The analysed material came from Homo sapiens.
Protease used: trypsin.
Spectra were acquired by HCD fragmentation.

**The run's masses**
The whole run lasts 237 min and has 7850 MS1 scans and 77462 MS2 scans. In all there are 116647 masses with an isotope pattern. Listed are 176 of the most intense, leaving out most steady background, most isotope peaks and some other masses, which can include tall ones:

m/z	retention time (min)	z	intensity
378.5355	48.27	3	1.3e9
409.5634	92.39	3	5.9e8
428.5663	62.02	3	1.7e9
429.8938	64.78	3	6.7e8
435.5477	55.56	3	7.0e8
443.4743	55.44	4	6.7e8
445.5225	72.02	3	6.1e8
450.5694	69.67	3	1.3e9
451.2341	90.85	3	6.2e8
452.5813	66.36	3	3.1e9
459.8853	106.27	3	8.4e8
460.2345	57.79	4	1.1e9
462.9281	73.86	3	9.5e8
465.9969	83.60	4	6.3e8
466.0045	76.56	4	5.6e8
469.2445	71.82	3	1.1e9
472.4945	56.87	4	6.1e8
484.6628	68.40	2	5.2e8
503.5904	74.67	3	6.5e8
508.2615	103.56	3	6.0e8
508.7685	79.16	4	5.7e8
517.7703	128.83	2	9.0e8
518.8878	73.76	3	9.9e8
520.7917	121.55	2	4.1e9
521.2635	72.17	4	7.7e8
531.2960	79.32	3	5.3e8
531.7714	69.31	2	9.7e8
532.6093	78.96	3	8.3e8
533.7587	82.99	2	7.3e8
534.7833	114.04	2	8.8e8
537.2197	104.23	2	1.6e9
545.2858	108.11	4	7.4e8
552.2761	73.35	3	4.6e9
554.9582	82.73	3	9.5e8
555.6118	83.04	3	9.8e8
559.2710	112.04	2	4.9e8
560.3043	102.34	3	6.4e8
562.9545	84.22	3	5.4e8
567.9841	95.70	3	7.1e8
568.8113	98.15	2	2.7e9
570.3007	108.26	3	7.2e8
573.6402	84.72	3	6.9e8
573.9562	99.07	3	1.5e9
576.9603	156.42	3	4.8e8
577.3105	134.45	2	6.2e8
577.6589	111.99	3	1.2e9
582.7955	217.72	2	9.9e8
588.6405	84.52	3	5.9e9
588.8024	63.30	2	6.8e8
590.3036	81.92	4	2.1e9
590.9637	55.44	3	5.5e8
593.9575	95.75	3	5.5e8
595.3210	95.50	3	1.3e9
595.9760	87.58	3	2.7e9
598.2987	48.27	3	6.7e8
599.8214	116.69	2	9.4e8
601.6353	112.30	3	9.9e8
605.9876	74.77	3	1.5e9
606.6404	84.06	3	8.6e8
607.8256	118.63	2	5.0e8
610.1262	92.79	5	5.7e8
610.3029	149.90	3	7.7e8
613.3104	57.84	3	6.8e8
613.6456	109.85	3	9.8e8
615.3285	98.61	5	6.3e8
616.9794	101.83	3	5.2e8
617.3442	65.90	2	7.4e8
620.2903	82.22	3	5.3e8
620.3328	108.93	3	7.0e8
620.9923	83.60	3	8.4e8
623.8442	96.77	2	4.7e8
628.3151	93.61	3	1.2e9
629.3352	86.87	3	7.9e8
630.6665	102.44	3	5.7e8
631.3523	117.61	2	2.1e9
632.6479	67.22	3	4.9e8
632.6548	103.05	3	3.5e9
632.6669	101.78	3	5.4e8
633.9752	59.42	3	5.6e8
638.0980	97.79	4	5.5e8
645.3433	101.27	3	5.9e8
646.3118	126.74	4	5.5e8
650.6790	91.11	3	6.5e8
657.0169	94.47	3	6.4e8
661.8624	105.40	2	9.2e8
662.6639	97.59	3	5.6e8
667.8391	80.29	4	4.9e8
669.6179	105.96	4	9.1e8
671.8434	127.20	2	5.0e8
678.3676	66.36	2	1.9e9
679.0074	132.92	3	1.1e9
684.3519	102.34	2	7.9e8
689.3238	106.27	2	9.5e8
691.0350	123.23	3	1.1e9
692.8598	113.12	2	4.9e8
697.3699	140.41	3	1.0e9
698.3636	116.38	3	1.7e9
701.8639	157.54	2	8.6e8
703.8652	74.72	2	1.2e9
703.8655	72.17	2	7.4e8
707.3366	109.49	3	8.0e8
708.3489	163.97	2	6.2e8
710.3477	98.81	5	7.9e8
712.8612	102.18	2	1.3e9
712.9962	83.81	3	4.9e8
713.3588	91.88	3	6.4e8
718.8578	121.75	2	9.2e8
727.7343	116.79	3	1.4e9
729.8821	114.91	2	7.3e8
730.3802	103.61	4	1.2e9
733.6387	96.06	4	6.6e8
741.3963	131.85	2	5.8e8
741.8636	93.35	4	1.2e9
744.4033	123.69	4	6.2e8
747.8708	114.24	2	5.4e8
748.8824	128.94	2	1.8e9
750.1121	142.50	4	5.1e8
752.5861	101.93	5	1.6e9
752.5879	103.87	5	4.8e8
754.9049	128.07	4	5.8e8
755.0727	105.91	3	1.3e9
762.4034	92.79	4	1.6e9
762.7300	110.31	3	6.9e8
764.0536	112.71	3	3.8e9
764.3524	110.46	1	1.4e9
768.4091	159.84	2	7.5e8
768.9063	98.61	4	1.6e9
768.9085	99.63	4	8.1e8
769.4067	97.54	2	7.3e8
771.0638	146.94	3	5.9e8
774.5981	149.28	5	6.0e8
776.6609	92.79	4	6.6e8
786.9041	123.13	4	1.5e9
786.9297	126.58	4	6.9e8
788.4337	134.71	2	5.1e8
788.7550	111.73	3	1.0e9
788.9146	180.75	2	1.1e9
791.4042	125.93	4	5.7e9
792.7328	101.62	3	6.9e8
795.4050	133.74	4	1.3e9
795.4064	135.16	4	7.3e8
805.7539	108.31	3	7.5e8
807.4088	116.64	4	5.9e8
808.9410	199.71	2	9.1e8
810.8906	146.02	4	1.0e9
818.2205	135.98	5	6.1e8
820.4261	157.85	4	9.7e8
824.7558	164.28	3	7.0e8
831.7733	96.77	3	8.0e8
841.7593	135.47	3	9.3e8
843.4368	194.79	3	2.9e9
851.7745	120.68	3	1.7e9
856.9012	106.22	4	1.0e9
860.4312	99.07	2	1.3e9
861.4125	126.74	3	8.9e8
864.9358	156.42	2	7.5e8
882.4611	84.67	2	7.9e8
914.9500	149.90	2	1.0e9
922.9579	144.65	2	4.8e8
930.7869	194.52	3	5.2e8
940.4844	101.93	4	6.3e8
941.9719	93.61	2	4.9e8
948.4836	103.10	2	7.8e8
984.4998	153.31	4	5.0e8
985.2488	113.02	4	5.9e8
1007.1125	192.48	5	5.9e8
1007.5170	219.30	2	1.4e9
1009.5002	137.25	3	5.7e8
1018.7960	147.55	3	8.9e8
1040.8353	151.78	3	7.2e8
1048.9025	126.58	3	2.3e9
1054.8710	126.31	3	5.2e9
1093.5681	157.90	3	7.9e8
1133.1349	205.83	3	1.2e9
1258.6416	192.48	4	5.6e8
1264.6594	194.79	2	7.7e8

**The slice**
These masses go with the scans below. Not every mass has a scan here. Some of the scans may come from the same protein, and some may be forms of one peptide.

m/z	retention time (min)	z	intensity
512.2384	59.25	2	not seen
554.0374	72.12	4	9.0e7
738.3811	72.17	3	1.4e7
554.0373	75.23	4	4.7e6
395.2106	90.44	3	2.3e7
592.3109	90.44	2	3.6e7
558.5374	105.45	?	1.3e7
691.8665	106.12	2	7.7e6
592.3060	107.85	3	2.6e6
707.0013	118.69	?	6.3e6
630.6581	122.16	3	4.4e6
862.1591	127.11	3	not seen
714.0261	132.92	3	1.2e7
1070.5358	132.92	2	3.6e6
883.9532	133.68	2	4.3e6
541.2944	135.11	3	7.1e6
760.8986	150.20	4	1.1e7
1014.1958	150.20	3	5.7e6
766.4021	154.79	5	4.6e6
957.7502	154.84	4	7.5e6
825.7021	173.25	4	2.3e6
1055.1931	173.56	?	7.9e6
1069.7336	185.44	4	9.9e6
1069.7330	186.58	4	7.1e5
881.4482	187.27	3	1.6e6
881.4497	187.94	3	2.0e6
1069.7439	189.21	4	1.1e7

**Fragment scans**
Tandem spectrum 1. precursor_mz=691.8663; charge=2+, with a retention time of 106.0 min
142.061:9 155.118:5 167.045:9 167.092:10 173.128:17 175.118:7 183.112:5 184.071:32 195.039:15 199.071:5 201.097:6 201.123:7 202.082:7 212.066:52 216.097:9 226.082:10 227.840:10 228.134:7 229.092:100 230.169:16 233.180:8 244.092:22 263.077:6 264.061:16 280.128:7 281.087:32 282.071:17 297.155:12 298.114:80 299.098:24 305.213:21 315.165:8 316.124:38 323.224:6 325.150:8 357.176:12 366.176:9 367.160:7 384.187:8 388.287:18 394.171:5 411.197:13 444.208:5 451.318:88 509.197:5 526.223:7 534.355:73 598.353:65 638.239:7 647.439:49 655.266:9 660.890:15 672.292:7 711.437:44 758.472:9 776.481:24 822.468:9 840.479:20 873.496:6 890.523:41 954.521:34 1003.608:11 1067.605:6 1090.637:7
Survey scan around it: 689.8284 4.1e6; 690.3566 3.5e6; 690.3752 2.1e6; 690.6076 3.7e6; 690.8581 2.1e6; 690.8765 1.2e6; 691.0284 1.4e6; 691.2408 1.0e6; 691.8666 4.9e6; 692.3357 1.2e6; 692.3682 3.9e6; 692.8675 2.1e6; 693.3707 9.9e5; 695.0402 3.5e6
Best match: NNSLNELM[+15.9949]K[+304.2071] [very strong, 99%]
Assignments: 451.318 is y1 | 598.353 is y2 | 711.437 is y3 | 840.479 is y4 | 954.521 is y5 | 1067.605 is y6 | 229.092 is b2 | 316.124 is b3 | 672.292 is b6 | 534.355 is y2-CH4SO | 647.439 is y3-CH4SO | 776.481 is y4-CH4SO | 822.468 is y4-H2O | 890.523 is y5-CH4SO | 1003.608 is y6-CH4SO | 1090.637 is y7-CH4SO | 212.066 is b2-NH3 | 298.114 is b3-H2O | 299.098 is b3-NH3 | 411.197 is b4-H2O | 526.223 is b5-NH3 | 655.266 is b6-NH3 | 201.097 is a2 | 173.128 is int(SL-CO) | 183.112 is int(SL-H2O) | 184.071 is int(NS-H2O) | 201.123 is int(SL) | 202.082 is int(NS) | 216.097 is int(NE-CO) | 226.082 is int(NE-H2O) | 228.134 is int(LN) | 244.092 is int(NE) | 297.155 is int(NSL-H2O) | 315.165 is int(NSL) | 357.176 is int(LNE) | 444.208 is int(SLNE) | 305.213 is tag ion

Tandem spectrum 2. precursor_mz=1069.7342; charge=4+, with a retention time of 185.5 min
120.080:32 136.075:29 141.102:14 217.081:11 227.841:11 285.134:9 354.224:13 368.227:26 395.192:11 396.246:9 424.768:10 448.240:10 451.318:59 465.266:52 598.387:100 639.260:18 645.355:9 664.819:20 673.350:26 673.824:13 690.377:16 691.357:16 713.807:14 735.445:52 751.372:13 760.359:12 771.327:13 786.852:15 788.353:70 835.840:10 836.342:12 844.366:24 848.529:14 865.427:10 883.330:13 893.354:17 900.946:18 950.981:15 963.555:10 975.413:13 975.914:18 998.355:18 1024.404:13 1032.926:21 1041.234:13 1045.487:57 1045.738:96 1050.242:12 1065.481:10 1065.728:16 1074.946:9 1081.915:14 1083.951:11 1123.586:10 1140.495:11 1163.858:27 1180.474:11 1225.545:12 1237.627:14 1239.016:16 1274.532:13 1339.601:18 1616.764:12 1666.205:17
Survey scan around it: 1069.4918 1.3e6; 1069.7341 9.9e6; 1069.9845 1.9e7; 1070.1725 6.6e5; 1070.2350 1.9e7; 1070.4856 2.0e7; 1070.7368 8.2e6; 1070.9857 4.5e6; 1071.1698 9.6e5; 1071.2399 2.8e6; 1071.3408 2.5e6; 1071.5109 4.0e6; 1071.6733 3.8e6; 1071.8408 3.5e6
Best match: [+304.2071]-MSEDSEK[+304.2071]EDYSDRTISDEDESDEDMFMK[+304.2071] [very weak, 35%]
Assignments: 451.318 is y1 | 1065.481 is prec-NH3++++ | 120.080 is Imm-F | 136.075 is Imm-Y | 1065.728 is prec-NH3++++ 13C

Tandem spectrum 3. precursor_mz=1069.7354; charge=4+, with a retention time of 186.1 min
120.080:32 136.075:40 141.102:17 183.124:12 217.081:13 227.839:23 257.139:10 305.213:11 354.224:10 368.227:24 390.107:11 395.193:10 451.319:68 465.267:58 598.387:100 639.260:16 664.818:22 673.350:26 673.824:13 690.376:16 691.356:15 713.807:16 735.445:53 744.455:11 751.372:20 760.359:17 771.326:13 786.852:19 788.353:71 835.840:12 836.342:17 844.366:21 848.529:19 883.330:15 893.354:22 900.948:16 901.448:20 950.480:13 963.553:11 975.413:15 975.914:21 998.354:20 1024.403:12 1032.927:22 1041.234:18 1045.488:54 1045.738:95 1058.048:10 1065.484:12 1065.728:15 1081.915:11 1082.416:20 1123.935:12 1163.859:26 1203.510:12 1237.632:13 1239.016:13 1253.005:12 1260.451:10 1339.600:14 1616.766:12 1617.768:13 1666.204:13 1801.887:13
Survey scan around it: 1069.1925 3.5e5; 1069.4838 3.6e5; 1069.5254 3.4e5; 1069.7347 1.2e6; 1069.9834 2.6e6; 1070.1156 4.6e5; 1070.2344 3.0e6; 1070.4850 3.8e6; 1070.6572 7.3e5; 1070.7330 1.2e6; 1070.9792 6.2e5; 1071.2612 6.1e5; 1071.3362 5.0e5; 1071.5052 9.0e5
Best match: [+304.2071]-MQES[+79.9663]PK[+304.2071]LPQQS[+79.9663]YN[+0.9840]FDPDTC[+57.0215]DESVDPFK[+304.2071] [very weak, 25%] / [+304.2071]-MQES[+79.9663]PK[+304.2071]LPQQ[+0.9840]S[+79.9663]YNFDPDTC[+57.0215]DESVDPFK[+304.2071] [very weak, 5%] / [+304.2071]-MQ[+0.9840]ES[+79.9663]PK[+304.2071]LPQQS[+79.9663]YNFDPDTC[+57.0215]DESVDPFK[+304.2071] [very weak, 5%] / [+304.2071]-MQES[+79.9663]PK[+304.2071]LPQ[+0.9840]QS[+79.9663]YNFDPDTC[+57.0215]DESVDPFK[+304.2071] [very weak, 5%]
Assignments (first sequence): 451.319 is y1 | 598.387 is y2 | 751.372 is y10++ | 1616.766 is y11 | 1065.484 is prec-NH3++++ | 120.080 is Imm-F | 136.075 is Imm-Y | 305.213 is tag ion | 1065.728 is prec-NH3++++ 13C | 1617.768 is y11 13C

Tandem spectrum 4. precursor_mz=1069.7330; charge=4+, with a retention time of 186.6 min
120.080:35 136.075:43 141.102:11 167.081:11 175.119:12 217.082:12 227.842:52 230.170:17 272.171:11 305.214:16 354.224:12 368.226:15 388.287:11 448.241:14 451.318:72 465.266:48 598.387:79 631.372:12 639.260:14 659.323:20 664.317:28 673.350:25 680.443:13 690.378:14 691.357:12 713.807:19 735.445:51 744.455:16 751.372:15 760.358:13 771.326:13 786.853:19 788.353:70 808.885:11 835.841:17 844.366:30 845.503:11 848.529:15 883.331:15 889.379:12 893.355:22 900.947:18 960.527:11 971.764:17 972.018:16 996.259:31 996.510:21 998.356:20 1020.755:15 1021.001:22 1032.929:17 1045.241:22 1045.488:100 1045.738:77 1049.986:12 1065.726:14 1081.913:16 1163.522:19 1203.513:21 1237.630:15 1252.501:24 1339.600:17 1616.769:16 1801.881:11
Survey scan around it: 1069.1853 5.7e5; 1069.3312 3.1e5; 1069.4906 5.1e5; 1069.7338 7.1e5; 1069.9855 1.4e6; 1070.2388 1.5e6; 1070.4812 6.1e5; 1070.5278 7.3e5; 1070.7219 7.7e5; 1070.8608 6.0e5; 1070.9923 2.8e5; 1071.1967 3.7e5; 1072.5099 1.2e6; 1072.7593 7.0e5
Best match: unidentified

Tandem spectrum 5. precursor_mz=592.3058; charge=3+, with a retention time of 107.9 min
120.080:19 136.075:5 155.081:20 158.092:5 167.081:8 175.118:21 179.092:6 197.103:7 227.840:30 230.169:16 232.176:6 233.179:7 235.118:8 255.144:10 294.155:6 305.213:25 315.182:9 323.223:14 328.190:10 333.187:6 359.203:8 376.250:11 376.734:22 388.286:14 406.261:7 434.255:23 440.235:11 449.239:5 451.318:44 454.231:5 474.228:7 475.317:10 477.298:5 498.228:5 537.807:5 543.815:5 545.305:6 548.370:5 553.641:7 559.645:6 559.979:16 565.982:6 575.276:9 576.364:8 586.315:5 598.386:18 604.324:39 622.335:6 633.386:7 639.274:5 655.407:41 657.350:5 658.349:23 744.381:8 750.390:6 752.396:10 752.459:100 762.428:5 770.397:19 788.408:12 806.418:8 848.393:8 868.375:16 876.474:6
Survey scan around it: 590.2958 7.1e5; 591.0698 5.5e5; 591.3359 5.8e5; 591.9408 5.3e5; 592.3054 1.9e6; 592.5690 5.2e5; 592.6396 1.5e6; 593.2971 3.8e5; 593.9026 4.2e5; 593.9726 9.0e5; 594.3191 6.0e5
Best match: [+304.2071]-ETS[+79.9663]PSHPGFK[+304.2071] [moderate, 80%] / [+304.2071]-ET[+79.9663]SPSHPGFK[+304.2071] [very weak, 10%] / [+304.2071]-ETSPS[+79.9663]HPGFK[+304.2071] [very weak, 5%]
The doubt is over which residue is modified.
Assignments (first sequence): 451.318 is y1 | 598.386 is y2 | 655.407 is y3 | 752.459 is y4 | 376.734 is y4++ | 434.255 is b1 | 622.335 is y9-H3PO4++ | 604.324 is b3-H3PO4 | 788.408 is b5-H3PO4 | 868.375 is b5-H2O | 406.261 is a1 | 559.645 is prec-H3PO4+++ | 155.081 is int(PG) | 235.118 is int(HP) | 120.080 is Imm-F | 305.213 is tag ion

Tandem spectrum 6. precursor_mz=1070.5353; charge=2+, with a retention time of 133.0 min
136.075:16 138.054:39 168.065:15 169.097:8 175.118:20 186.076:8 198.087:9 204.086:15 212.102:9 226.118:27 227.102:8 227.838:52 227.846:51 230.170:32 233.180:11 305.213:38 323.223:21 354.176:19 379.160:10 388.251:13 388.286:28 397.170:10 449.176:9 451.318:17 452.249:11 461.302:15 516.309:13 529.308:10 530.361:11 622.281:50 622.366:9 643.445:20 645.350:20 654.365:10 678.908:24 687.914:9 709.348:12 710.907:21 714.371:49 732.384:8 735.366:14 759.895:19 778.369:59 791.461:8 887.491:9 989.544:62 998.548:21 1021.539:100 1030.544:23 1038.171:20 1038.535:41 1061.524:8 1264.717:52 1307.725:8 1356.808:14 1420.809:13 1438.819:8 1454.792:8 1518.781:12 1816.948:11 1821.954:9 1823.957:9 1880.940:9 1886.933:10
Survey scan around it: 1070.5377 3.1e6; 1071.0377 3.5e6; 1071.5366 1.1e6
Best match: [+304.2071]-M[+15.9949]QES[+79.9663]PK[+304.2071]LPQQSY [very strong, 99%]
Assignments: 397.170 is y3 | 622.281 is y5 | 735.366 is y6 | 1264.717 is y8 | 452.249 is b1 | 709.348 is b3 | 1518.781 is b7 | 759.895 is b7++ | 379.160 is y3-H2O | 516.309 is b2-CH4SO | 645.350 is b3-CH4SO | 778.369 is b4-H3PO4 | 1307.725 is b6-H3PO4 | 654.365 is b6-H3PO4++ | 1420.809 is b7-H3PO4 | 1454.792 is b7-CH4SO | 710.907 is b7-H3PO4++ | 887.491 is b10-H3PO4++ | 1021.539 is prec-H3PO4++ | 1038.535 is prec-CH4SO++ | 1061.524 is prec-H2O++ | 354.176 is int(PQQ) | 643.445 is int(PK[+304.2071]L) | 136.075 is Imm-Y | 305.213 is tag ion

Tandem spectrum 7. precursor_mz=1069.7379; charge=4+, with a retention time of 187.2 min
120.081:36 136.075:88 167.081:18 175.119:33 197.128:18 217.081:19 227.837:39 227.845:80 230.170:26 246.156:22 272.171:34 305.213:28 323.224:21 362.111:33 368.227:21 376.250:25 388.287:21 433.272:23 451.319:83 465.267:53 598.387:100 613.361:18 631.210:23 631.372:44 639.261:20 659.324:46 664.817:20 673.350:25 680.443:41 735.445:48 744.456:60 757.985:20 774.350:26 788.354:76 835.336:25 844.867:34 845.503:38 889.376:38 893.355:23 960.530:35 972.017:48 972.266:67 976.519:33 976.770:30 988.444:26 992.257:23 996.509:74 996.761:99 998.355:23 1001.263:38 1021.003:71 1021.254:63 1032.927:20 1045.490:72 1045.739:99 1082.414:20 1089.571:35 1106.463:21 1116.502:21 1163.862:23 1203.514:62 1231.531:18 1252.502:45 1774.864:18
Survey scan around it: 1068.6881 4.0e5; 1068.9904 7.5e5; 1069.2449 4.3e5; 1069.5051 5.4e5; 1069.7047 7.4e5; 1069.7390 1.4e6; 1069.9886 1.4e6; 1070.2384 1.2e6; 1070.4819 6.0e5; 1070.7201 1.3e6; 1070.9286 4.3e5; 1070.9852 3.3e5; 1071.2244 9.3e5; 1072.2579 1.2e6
Best match: [+304.2071]-MQES[+79.9663]PK[+304.2071]LPQQSY[+79.9663]N[+0.9840]FDPDTC[+57.0215]DESVDPFK[+304.2071] [very weak, 15%] / [+304.2071]-SLSGSQTSSAWSNLSGFSSSASWEEVNY[+79.9663]HVDDRSAR [very weak, 5%] / [+304.2071]-MQES[+79.9663]PK[+304.2071]LPQQS[+79.9663]YNFDPDTC[+57.0215]DESVDPFK[+304.2071] at M+1 [very weak, 5%]
Assignments (first sequence): 451.319 is y1 | 598.387 is y2 | 988.444 is y14++ | 972.017 is b11++ | 120.081 is Imm-F | 136.075 is Imm-Y | 305.213 is tag ion

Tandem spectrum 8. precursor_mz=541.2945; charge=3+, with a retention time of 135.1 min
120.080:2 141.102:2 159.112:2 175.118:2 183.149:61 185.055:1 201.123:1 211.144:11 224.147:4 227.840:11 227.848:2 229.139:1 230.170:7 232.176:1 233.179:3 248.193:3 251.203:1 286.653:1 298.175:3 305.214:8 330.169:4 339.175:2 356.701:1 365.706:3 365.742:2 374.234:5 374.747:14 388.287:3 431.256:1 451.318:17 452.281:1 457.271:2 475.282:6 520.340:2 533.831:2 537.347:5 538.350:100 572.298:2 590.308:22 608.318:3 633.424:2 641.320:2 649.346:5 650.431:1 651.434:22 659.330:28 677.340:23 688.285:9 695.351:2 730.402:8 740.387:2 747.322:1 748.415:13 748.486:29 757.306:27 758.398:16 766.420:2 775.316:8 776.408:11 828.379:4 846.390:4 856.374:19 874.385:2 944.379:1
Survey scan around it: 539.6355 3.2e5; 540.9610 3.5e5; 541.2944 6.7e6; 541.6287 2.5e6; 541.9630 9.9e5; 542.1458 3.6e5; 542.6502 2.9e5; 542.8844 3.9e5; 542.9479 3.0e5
Best match: [+304.2071]-S[+79.9663]TDSVPISK[+304.2071] [moderate, 75%] / [+304.2071]-ST[+79.9663]DSVPISK[+304.2071] [very weak, 20%]
The doubt is over which residue is modified.
Assignments (first sequence): 451.318 is y1 | 538.350 is y2 | 651.434 is y3 | 748.486 is y4 | 374.747 is y4++ | 688.285 is b3 | 775.316 is b4 | 874.385 is b5 | 520.340 is y2-H2O | 633.424 is y3-H2O | 365.742 is y4-H2O++ | 475.282 is b2-H3PO4 | 590.308 is b3-H3PO4 | 677.340 is b4-H3PO4 | 757.306 is b4-H2O | 776.408 is b5-H3PO4 | 856.374 is b5-H2O | 747.322 is a4 | 846.390 is a5 | 183.149 is int(PI-CO) | 201.123 is int(IS) | 211.144 is int(PI) | 298.175 is int(PIS) | 305.214 is tag ion

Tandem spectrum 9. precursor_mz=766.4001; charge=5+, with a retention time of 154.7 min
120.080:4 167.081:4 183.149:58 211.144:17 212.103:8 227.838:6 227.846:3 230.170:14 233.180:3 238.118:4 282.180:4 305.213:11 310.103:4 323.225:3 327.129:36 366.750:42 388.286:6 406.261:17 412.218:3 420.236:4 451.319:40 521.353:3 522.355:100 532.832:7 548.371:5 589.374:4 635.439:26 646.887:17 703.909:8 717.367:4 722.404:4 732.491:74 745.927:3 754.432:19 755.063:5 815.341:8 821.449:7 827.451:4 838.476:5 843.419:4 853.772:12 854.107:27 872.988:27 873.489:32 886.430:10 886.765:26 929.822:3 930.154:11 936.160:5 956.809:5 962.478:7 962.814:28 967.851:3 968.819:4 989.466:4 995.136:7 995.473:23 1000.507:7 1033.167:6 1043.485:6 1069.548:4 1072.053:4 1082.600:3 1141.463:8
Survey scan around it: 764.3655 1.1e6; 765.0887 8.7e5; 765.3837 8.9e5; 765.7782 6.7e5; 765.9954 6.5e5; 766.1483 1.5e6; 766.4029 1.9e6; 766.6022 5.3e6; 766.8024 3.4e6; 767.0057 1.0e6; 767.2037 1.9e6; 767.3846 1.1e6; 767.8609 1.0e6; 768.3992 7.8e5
Best match: [+304.2071]-TPEK[+304.2071]LDNTPAS[+79.9663]PPRS[+79.9663]PAEPNDIPIAK[+304.2071] [very strong, 98%]
Assignments: 451.319 is y1 | 522.355 is y2 | 635.439 is y3 | 732.491 is y4 | 366.750 is y4++ | 406.261 is b1 | 532.832 is b4++ | 589.374 is b5++ | 646.887 is b6++ | 703.909 is b7++ | 754.432 is b8++ | 838.476 is b10++ | 843.419 is b17+++ | 886.430 is b18+++ | 995.136 is b21+++ | 872.988 is b11-H3PO4++ | 183.149 is int(IP-CO) | 211.144 is int(IP) | 212.103 is int(PN) | 282.180 is int(PIA) | 327.129 is int(PND) | 305.213 is tag ion | 873.489 is b11-H3PO4++ 13C | 886.765 is b18+++ 13C | 995.473 is b21+++ 13C

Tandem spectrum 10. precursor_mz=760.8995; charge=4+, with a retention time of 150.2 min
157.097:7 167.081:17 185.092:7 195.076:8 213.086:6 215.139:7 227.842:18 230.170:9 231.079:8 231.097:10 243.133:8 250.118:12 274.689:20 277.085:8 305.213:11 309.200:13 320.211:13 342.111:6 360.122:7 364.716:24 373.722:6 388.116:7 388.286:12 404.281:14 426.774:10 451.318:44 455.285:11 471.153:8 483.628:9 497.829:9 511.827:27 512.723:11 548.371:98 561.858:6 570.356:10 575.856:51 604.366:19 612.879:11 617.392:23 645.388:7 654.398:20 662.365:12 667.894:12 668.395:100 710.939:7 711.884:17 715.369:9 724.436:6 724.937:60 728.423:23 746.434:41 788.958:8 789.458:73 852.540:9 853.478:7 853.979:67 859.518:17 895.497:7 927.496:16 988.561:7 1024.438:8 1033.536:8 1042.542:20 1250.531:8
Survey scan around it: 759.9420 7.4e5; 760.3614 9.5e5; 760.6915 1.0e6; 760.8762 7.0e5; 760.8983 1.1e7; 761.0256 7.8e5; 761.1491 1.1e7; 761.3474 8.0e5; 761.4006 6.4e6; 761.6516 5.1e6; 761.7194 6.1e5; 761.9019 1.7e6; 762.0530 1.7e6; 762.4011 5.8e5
Best match: [+304.2071]-K[+304.2071]DGLQGQLEEM[+15.9949]TELES[+79.9663]PK[+304.2071] [very strong, 99%]
Assignments: 451.318 is y1 | 548.371 is y2 | 274.689 is y2++ | 715.369 is y3 | 852.540 is b2 | 426.774 is b2++ | 455.285 is b3++ | 511.827 is b4++ | 575.856 is b5++ | 604.366 is b6++ | 668.395 is b7++ | 724.937 is b8++ | 789.458 is b9++ | 853.979 is b10++ | 927.496 is b11++ | 1042.542 is b13++ | 617.392 is y3-H3PO4 | 309.200 is y3-H3PO4++ | 746.434 is y4-H3PO4 | 373.722 is y4-H3PO4++ | 859.518 is y5-H3PO4 | 988.561 is y6-H3PO4 | 1033.536 is b13-H2O++ | 213.086 is int(TE-H2O) | 215.139 is int(LE-CO) | 231.097 is int(TE) | 243.133 is int(LE) | 277.085 is int(EM[+15.9949]) | 305.213 is tag ion

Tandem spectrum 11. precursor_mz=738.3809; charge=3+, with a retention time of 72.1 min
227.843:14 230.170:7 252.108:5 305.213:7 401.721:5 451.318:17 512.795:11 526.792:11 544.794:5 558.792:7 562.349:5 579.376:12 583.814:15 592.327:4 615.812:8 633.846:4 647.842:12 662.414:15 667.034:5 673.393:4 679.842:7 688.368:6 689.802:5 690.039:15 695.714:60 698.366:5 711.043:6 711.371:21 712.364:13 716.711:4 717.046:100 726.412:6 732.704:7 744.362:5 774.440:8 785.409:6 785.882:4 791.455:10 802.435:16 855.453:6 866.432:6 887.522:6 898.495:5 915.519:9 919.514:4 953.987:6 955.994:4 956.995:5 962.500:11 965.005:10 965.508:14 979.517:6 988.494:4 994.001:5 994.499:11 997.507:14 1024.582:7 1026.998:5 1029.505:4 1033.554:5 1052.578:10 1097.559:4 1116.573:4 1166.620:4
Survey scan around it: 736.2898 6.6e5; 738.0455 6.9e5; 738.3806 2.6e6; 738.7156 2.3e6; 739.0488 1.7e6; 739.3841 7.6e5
Best match: [+304.2071]-RM[+15.9949]EELHNQEM[+15.9949]QK[+304.2071] [very strong, 99%]
Assignments: 451.318 is y1 | 579.376 is y2 | 726.412 is y3 | 855.453 is y4 | 1097.559 is y6 | 866.432 is b4 | 979.517 is b5 | 1116.573 is b6 | 558.792 is b6++ | 615.812 is b7++ | 679.842 is b8++ | 744.362 is b9++ | 562.349 is y2-NH3 | 662.414 is y3-CH4SO | 791.455 is y4-CH4SO | 919.514 is y5-CH4SO | 965.508 is y5-H2O | 1033.554 is y6-CH4SO | 673.393 is b3-CH4SO | 802.435 is b4-CH4SO | 915.519 is b5-CH4SO | 1052.578 is b6-CH4SO | 1166.620 is b7-CH4SO | 717.046 is prec-CH4SO+++ | 732.704 is prec-NH3+++ | 305.213 is tag ion

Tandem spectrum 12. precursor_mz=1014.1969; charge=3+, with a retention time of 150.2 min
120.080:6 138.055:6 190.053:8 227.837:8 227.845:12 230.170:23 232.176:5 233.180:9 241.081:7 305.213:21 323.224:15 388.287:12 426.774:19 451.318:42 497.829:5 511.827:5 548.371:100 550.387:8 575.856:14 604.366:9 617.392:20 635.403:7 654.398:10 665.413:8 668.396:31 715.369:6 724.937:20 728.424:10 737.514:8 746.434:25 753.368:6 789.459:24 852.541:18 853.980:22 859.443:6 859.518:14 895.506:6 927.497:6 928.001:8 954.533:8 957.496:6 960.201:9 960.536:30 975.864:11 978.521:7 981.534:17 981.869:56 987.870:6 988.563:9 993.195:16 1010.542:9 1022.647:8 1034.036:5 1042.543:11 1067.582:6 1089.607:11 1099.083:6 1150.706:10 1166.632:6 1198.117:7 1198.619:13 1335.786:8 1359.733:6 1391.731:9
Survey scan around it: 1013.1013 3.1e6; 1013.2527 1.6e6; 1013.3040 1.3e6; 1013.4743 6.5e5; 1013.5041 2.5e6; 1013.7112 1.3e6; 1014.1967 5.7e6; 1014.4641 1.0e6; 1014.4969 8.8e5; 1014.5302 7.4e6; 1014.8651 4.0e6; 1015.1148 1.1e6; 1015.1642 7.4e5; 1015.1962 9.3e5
The same neutral mass as scan 10, in a different charge state and at about the same time. Shared peaks include that scan's b8++, b9++, b10++, b11++, b13++, y1, y2 and y3.
Best match: [+304.2071]-K[+304.2071]DGLQGQLEEM[+15.9949]TELES[+79.9663]PK[+304.2071] [very strong, 99%]
Assignments: 451.318 is y1 | 548.371 is y2 | 715.369 is y3 | 957.496 is y5 | 737.514 is b1 | 852.541 is b2 | 426.774 is b2++ | 1022.647 is b4 | 511.827 is b4++ | 1150.706 is b5 | 575.856 is b5++ | 604.366 is b6++ | 1335.786 is b7 | 668.396 is b7++ | 724.937 is b8++ | 789.459 is b9++ | 853.980 is b10++ | 927.497 is b11++ | 1042.543 is b13++ | 1099.083 is b14++ | 617.392 is y3-H3PO4 | 746.434 is y4-H3PO4 | 859.518 is y5-H3PO4 | 988.563 is y6-H3PO4 | 1089.607 is y7-H3PO4 | 1034.036 is b13-NH3++ | 1198.117 is b16-H3PO4++ | 981.534 is prec-H3PO4+++ | 305.213 is tag ion | 928.001 is b11++ 13C | 981.869 is prec-H3PO4+++ 13C | 1198.619 is b16-H3PO4++ 13C

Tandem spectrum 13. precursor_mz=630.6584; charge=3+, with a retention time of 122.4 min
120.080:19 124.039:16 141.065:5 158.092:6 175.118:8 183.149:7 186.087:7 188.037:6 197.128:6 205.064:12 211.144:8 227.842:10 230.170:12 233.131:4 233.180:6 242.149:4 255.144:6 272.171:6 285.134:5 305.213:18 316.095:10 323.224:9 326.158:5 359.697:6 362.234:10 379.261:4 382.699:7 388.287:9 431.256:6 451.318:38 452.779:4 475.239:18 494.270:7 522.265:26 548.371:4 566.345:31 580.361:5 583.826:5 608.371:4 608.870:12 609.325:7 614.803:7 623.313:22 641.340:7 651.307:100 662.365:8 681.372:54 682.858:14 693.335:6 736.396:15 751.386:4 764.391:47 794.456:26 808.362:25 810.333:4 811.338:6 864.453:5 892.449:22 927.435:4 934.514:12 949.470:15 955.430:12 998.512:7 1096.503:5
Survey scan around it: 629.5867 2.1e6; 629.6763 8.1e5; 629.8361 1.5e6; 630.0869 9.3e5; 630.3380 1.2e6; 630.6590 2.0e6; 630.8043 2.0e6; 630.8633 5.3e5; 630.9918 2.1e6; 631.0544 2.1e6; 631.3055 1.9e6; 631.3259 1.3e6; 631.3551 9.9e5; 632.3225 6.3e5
Best match: [+304.2071]-GC[+57.0215]EIQGM[+15.9949]LDDK[+304.2071] [very strong, 99%]
Assignments: 451.318 is y1 | 566.345 is y2 | 681.372 is y3 | 794.456 is y4 | 998.512 is y6 | 362.234 is b1 | 522.265 is b2 | 651.307 is b3 | 764.391 is b4 | 892.449 is b5 | 949.470 is b6 | 1096.503 is b7 | 934.514 is y6-CH4SO | 494.270 is a2 | 623.313 is a3 | 736.396 is a4 | 864.453 is a5 | 609.325 is prec-CH4SO+++ | 158.092 is int(QG-CO) | 186.087 is int(QG) | 205.064 is int(GM[+15.9949]) | 242.149 is int(IQ) | 305.213 is tag ion

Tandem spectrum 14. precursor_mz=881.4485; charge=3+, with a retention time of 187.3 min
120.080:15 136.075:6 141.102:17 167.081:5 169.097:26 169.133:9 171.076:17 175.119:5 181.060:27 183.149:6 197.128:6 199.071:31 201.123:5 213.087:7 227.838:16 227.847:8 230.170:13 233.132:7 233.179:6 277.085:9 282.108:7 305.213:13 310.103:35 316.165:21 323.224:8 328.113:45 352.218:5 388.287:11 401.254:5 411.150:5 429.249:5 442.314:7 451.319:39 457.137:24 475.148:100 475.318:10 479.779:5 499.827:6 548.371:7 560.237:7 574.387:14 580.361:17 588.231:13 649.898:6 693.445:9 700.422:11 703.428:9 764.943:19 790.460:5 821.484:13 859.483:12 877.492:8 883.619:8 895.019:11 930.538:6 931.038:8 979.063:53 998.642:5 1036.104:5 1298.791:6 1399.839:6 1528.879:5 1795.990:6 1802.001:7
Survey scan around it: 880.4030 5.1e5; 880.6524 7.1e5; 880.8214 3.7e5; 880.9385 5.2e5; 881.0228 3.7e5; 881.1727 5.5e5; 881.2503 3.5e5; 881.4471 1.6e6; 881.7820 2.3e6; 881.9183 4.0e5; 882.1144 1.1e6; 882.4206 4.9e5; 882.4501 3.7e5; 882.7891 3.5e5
Best match: [+42.0106]-SS[+79.9663]EM[+15.9949]LPAFIETSNVDK[+304.2071]K[+304.2071] [moderate, 70%] / [+42.0106]-S[+79.9663]SEM[+15.9949]LPAFIETSNVDK[+304.2071]K[+304.2071] [very weak, 25%]
The doubt is over which residue is modified.
Assignments (first sequence): 451.319 is y1 | 883.619 is y2 | 442.314 is y2++ | 998.642 is y3 | 499.827 is y3++ | 1298.791 is y6 | 649.898 is y6++ | 1399.839 is y7 | 700.422 is y7++ | 1528.879 is y8 | 764.943 is y8++ | 821.484 is y9++ | 895.019 is y10++ | 930.538 is y11++ | 979.063 is y12++ | 199.071 is b2-H3PO4 | 328.113 is b3-H3PO4 | 475.148 is b4-H3PO4 | 588.231 is b5-H3PO4 | 141.102 is int(PA-CO) | 169.097 is int(PA) | 277.085 is int(EM[+15.9949]) | 316.165 is int(PAF) | 429.249 is int(LPAF) | 120.080 is Imm-F | 305.213 is tag ion | 931.038 is y11++ 13C

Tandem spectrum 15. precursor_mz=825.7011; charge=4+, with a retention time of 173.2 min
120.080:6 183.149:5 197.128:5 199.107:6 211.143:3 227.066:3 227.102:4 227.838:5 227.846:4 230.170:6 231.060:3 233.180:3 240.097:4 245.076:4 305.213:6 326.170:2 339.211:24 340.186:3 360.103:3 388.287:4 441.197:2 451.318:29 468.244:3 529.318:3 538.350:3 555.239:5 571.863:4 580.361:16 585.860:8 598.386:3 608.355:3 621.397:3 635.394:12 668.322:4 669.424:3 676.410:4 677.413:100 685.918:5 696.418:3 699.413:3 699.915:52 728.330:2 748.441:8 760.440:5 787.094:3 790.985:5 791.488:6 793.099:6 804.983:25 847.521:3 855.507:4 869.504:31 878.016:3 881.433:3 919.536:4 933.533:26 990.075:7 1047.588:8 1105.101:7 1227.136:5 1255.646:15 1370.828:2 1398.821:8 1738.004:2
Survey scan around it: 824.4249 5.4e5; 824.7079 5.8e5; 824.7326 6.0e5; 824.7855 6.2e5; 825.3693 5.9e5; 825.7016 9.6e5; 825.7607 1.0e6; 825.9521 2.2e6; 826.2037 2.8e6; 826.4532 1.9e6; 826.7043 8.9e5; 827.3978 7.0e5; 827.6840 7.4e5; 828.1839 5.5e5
Best match: [+304.2071]-TTTPRPVIVEPLEQLDDEDGLPEK[+304.2071] [very strong, 99%]
Assignments: 451.318 is y1 | 580.361 is y2 | 677.413 is y3 | 339.211 is y3++ | 847.521 is y5 | 608.355 is b3 | 529.318 is b7++ | 585.860 is b8++ | 635.394 is b9++ | 1398.821 is b10 | 699.915 is b10++ | 748.441 is b11++ | 804.983 is b12++ | 1738.004 is b13 | 869.504 is b13++ | 933.533 is b14++ | 990.075 is b15++ | 1047.588 is b16++ | 1105.101 is b17++ | 1227.136 is b19++ | 1255.646 is b20++ | 1370.828 is a10 | 183.149 is int(PL-CO) | 197.128 is int(PV) | 199.107 is int(TP) | 211.143 is int(PL) | 227.066 is int(DE-H2O) | 227.102 is int(EP) | 231.060 is int(DD) | 245.076 is int(DE) | 326.170 is int(VEP) | 340.186 is int(EPL) | 360.103 is int(DDE) | 468.244 is int(PLEQ) | 305.213 is tag ion

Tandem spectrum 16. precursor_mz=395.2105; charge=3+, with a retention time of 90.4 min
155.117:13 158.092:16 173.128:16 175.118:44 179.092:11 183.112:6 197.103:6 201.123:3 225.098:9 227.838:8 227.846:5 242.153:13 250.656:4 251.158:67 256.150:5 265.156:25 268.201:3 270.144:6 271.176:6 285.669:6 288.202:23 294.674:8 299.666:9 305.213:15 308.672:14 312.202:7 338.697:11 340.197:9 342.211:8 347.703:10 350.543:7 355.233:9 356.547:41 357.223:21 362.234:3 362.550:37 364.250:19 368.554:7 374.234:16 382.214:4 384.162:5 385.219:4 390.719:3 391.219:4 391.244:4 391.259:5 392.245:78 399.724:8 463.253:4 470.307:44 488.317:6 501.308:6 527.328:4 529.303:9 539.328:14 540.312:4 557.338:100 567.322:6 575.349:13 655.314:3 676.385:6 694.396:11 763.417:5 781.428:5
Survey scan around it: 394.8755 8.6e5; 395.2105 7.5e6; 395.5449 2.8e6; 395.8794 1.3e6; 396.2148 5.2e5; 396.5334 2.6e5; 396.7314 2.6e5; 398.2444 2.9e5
Best match: [+304.2071]-SHSLS[+79.9663]IR [strong, 90%] / [+304.2071]-SHS[+79.9663]LSIR [very weak, 10%]
The doubt is over which residue is modified.
Assignments (first sequence): 175.118 is y1 | 288.202 is y2 | 655.314 is y5 | 392.245 is b1 | 529.303 is b2 | 265.156 is b2++ | 308.672 is b3++ | 158.092 is y1-NH3 | 271.176 is y2-NH3 | 357.223 is y3-H3PO4 | 470.307 is y4-H3PO4 | 557.338 is y5-H3PO4 | 694.396 is y6-H3PO4 | 347.703 is y6-H3PO4++ | 256.150 is b2-H2O++ | 299.666 is b3-H2O++ | 399.724 is b5-H3PO4++ | 364.250 is a1 | 501.308 is a2 | 362.550 is prec-H3PO4+++ | 173.128 is int(SL-CO) | 183.112 is int(SL-H2O) | 197.103 is int(HS-CO) | 201.123 is int(SL) | 225.098 is int(HS) | 305.213 is tag ion

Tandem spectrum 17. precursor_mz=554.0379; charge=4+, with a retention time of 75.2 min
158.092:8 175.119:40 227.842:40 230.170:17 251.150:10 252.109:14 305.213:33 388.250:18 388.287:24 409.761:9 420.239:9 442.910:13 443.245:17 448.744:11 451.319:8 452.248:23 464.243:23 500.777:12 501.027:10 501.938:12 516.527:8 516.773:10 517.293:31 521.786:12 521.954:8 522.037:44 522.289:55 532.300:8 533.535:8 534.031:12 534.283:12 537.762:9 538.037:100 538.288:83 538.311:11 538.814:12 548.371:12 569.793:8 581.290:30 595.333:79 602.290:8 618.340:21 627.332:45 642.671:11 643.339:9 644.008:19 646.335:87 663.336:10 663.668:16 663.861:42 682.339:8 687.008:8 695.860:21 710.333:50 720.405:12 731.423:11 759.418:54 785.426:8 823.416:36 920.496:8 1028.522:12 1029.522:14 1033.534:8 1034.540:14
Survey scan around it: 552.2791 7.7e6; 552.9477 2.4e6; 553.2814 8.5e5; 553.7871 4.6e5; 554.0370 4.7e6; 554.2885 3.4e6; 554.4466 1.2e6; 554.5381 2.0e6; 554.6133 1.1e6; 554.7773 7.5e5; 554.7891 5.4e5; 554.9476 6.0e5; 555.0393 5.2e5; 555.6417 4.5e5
Best match: [+304.2071]-M[+15.9949]EELHNQEM[+15.9949]QK[+304.2071]R [very strong, 99%]
Assignments: 175.119 is y1 | 627.332 is y7++ | 695.860 is y8++ | 464.243 is y8+++ | 501.938 is y9+++ | 452.248 is b1 | 581.290 is b2 | 710.333 is b3 | 823.416 is b4 | 537.762 is b6++ | 158.092 is y1-NH3 | 595.333 is y7-CH4SO++ | 663.861 is y8-CH4SO++ | 517.293 is b2-CH4SO | 646.335 is b3-CH4SO | 759.418 is b4-CH4SO | 682.339 is a3 | 538.037 is prec-CH4SO++++ | 305.213 is tag ion | 538.288 is prec-CH4SO++++ 13C

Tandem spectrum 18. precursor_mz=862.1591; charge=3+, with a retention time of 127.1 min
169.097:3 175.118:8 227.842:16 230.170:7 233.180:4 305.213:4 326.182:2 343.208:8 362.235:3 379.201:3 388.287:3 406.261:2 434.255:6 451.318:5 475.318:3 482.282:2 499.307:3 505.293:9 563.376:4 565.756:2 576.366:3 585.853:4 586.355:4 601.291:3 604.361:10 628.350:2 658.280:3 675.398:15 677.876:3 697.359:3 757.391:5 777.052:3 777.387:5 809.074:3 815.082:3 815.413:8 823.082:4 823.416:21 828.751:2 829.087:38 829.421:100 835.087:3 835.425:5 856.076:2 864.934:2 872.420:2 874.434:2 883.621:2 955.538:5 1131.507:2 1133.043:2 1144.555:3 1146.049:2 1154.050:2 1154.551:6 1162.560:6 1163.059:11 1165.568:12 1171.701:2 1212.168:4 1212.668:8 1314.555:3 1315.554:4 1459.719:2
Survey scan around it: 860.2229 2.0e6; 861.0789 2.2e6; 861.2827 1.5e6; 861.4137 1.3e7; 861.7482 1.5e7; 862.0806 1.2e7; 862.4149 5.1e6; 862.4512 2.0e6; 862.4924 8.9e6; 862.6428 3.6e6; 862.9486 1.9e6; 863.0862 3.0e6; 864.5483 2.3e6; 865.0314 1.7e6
Best match: [+304.2071]-EAVAPVQEESDLEK[+304.2071]K[+304.2071] [very strong, 99%]
Assignments: 451.318 is y1 | 883.621 is y2 | 563.376 is y4++ | 955.538 is y11++ | 434.255 is b1 | 505.293 is b2 | 604.361 is b3 | 675.398 is b4 | 1459.719 is b11 | 586.355 is b3-H2O | 406.261 is a1 | 576.366 is a3 | 305.213 is tag ion

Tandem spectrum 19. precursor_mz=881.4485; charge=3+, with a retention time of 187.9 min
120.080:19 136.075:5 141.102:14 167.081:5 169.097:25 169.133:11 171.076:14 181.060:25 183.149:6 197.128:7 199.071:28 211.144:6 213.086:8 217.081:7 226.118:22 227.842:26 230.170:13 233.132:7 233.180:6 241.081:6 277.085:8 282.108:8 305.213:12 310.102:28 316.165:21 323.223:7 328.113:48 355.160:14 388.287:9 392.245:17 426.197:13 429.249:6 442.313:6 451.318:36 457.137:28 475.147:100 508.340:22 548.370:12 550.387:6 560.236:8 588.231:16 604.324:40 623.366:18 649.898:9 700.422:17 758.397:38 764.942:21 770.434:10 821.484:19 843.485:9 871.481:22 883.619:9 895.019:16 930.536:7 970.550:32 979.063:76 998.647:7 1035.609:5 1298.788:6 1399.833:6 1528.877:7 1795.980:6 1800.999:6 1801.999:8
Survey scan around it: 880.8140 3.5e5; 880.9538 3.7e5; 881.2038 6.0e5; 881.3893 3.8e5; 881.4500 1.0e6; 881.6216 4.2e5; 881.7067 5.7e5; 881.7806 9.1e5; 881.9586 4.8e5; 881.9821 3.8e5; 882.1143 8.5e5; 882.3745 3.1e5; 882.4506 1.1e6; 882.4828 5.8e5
Best match: [+42.0106]-SS[+79.9663]EM[+15.9949]LPAFIETSNVDK[+304.2071]K[+304.2071] [moderate, 75%] / [+42.0106]-S[+79.9663]SEM[+15.9949]LPAFIETSNVDK[+304.2071]K[+304.2071] [very weak, 25%]
The doubt is over which residue is modified.
Assignments (first sequence): 451.318 is y1 | 883.619 is y2 | 442.313 is y2++ | 998.647 is y3 | 1298.788 is y6 | 649.898 is y6++ | 1399.833 is y7 | 700.422 is y7++ | 1528.877 is y8 | 764.942 is y8++ | 821.484 is y9++ | 895.019 is y10++ | 930.536 is y11++ | 979.063 is y12++ | 1035.609 is y13++ | 970.550 is y12-NH3++ | 199.071 is b2-H3PO4 | 328.113 is b3-H3PO4 | 475.147 is b4-H3PO4 | 588.231 is b5-H3PO4 | 141.102 is int(PA-CO) | 169.097 is int(PA) | 183.149 is int(LP-CO) | 211.144 is int(LP) | 277.085 is int(EM[+15.9949]) | 316.165 is int(PAF) | 429.249 is int(LPAF) | 120.080 is Imm-F | 305.213 is tag ion

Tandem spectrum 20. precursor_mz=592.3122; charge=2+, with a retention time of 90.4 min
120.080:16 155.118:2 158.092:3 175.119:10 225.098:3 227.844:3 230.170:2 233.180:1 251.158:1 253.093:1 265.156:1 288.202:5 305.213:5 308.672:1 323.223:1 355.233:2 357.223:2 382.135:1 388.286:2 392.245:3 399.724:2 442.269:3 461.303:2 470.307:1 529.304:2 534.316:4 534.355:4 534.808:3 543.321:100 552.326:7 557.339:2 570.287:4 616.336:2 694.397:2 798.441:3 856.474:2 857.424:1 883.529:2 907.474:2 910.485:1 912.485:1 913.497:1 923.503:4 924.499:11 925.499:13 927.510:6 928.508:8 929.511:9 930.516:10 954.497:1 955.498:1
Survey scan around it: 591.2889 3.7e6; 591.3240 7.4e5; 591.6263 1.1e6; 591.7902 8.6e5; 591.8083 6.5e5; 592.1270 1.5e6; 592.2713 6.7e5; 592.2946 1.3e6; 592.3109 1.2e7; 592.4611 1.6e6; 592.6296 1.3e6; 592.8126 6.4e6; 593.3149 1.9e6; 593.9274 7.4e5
The same neutral mass as scan 16, in a different charge state and at about the same time. Recurring here: scan 16's b1, b2, y1 and y2.
Best match: [+304.2071]-SHSLS[+79.9663]IR [very strong, 99%]
Assignments: 175.119 is y1 | 288.202 is y2 | 392.245 is b1 | 529.304 is b2 | 616.336 is b3 | 158.092 is y1-NH3 | 357.223 is y3-H3PO4 | 470.307 is y4-H3PO4 | 557.339 is y5-H3PO4 | 694.397 is y6-H3PO4 | 798.441 is b5-H3PO4 | 399.724 is b5-H3PO4++ | 543.321 is prec-H3PO4++ | 225.098 is int(HS) | 305.213 is tag ion

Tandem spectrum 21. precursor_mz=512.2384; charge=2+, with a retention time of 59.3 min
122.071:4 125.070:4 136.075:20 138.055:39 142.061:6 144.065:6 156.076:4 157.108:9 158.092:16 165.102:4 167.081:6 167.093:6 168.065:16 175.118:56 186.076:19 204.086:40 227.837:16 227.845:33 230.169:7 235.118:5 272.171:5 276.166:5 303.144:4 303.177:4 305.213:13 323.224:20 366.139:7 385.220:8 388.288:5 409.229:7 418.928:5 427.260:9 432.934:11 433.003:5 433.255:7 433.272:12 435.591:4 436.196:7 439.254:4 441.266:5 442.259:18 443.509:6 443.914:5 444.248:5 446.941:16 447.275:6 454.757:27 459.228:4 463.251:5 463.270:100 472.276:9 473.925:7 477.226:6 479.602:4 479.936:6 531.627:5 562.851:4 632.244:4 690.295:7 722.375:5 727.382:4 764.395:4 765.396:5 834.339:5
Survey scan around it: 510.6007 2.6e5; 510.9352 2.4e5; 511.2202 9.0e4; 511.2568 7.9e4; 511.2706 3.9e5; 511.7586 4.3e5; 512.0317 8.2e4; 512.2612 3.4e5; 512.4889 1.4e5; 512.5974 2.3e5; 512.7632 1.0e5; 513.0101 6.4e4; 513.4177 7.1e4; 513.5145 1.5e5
Best match: none found

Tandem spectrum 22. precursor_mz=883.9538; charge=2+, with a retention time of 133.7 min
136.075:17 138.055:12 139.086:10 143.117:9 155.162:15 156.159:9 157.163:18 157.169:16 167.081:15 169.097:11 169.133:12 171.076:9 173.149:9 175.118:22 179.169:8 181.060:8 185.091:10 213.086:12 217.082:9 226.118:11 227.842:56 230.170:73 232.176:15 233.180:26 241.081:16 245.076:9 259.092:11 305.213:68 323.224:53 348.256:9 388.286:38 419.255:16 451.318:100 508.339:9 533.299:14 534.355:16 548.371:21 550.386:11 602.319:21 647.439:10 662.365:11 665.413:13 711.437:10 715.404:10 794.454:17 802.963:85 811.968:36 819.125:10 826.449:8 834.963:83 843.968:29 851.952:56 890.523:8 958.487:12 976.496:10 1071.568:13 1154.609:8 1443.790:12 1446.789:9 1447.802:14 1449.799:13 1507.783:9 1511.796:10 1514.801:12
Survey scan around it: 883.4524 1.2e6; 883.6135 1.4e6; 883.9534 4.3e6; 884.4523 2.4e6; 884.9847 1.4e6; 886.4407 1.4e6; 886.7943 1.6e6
Best match: [+304.2071]-NNS[+79.9663]LNELM[+15.9949]K[+304.2071] [very strong, 99%]
Assignments: 451.318 is y1 | 711.437 is y3 | 419.255 is b1 | 533.299 is b2 | 534.355 is y2-CH4SO | 647.439 is y3-CH4SO | 890.523 is y5-CH4SO | 602.319 is b3-H3PO4 | 715.404 is b4-H3PO4 | 958.487 is b6-H3PO4 | 1071.568 is b7-H3PO4 | 834.963 is prec-H3PO4++ | 851.952 is prec-CH4SO++ | 305.213 is tag ion

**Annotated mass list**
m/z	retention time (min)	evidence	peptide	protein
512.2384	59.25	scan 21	no label	-
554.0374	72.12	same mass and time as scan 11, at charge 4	[+304.2071]-RM[+15.9949]EELHNQEM[+15.9949]QK[+304.2071]	SFPQ
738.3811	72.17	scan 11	[+304.2071]-RM[+15.9949]EELHNQEM[+15.9949]QK[+304.2071]	SFPQ
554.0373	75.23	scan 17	[+304.2071]-M[+15.9949]EELHNQEM[+15.9949]QK[+304.2071]R	SFPQ
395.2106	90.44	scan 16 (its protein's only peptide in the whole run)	[+304.2071]-SHSLS[+79.9663]IR (site uncertain)	WDR37 (rests on one peptide)
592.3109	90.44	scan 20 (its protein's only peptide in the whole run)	[+304.2071]-SHSLS[+79.9663]IR	WDR37 (rests on one peptide)
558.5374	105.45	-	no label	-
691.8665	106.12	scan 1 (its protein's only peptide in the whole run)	NNSLNELM[+15.9949]K[+304.2071]	SBNO1 (rests on one peptide)
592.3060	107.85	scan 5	[+304.2071]-ETS[+79.9663]PSHPGFK[+304.2071] (site uncertain)	TACC2
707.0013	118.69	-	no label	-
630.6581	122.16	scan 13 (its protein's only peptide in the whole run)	[+304.2071]-GC[+57.0215]EIQGM[+15.9949]LDDK[+304.2071]	AQR (rests on one peptide)
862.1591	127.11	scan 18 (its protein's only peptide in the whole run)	[+304.2071]-EAVAPVQEESDLEK[+304.2071]K[+304.2071]	DYNC1I2 (rests on one peptide)
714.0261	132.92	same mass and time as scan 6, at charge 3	[+304.2071]-M[+15.9949]QES[+79.9663]PK[+304.2071]LPQQSY	TACC2
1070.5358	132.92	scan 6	[+304.2071]-M[+15.9949]QES[+79.9663]PK[+304.2071]LPQQSY	TACC2
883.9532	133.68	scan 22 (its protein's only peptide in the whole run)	[+304.2071]-NNS[+79.9663]LNELM[+15.9949]K[+304.2071]	SBNO1 (rests on one peptide)
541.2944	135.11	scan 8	[+304.2071]-S[+79.9663]TDSVPISK[+304.2071] (site uncertain)	TACC2
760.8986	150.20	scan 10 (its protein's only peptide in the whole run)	[+304.2071]-K[+304.2071]DGLQGQLEEM[+15.9949]TELES[+79.9663]PK[+304.2071]	KRTCAP3 (or a close relative) (rests on one peptide)
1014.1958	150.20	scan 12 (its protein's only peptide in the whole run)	[+304.2071]-K[+304.2071]DGLQGQLEEM[+15.9949]TELES[+79.9663]PK[+304.2071]	KRTCAP3 (or a close relative) (rests on one peptide)
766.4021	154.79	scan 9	[+304.2071]-TPEK[+304.2071]LDNTPAS[+79.9663]PPRS[+79.9663]PAEPNDIPIAK[+304.2071]	TACC2
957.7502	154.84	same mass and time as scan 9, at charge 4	[+304.2071]-TPEK[+304.2071]LDNTPAS[+79.9663]PPRS[+79.9663]PAEPNDIPIAK[+304.2071]	TACC2
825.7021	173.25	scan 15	[+304.2071]-TTTPRPVIVEPLEQLDDEDGLPEK[+304.2071]	SFPQ
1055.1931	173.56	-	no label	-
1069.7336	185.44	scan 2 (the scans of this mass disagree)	[+304.2071]-MSEDSEK[+304.2071]EDYSDRTISDEDESDEDMFMK[+304.2071] (only a guess)	-
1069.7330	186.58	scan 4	no label	-
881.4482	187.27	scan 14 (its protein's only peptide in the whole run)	[+42.0106]-SS[+79.9663]EM[+15.9949]LPAFIETSNVDK[+304.2071]K[+304.2071] (site uncertain)	TRMT10A (rests on one peptide)
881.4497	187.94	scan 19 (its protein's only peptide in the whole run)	[+42.0106]-SS[+79.9663]EM[+15.9949]LPAFIETSNVDK[+304.2071]K[+304.2071] (site uncertain)	TRMT10A (rests on one peptide)
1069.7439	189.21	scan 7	[+304.2071]-MQES[+79.9663]PK[+304.2071]LPQQSY[+79.9663]N[+0.9840]FDPDTC[+57.0215]DESVDPFK[+304.2071] (only a guess)	TACC2, if the peptide is right

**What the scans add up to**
- Scans 5, 6, 8 and 9: 4 peptides of Transforming acidic coiled-coil-containing protein 2 (TACC2, O95359). These scans cover residues 857-866, 2072-2080, 2307-2332 and 2356-2367 of its 2948 residues. Scans 3 and 7 may belong here too.
- Scans 11, 15 and 17: 3 peptides of Splicing factor, proline- and glutamine-rich (SFPQ, P23246). These scans cover residues 439-462 and 548-560 of its 707 residues.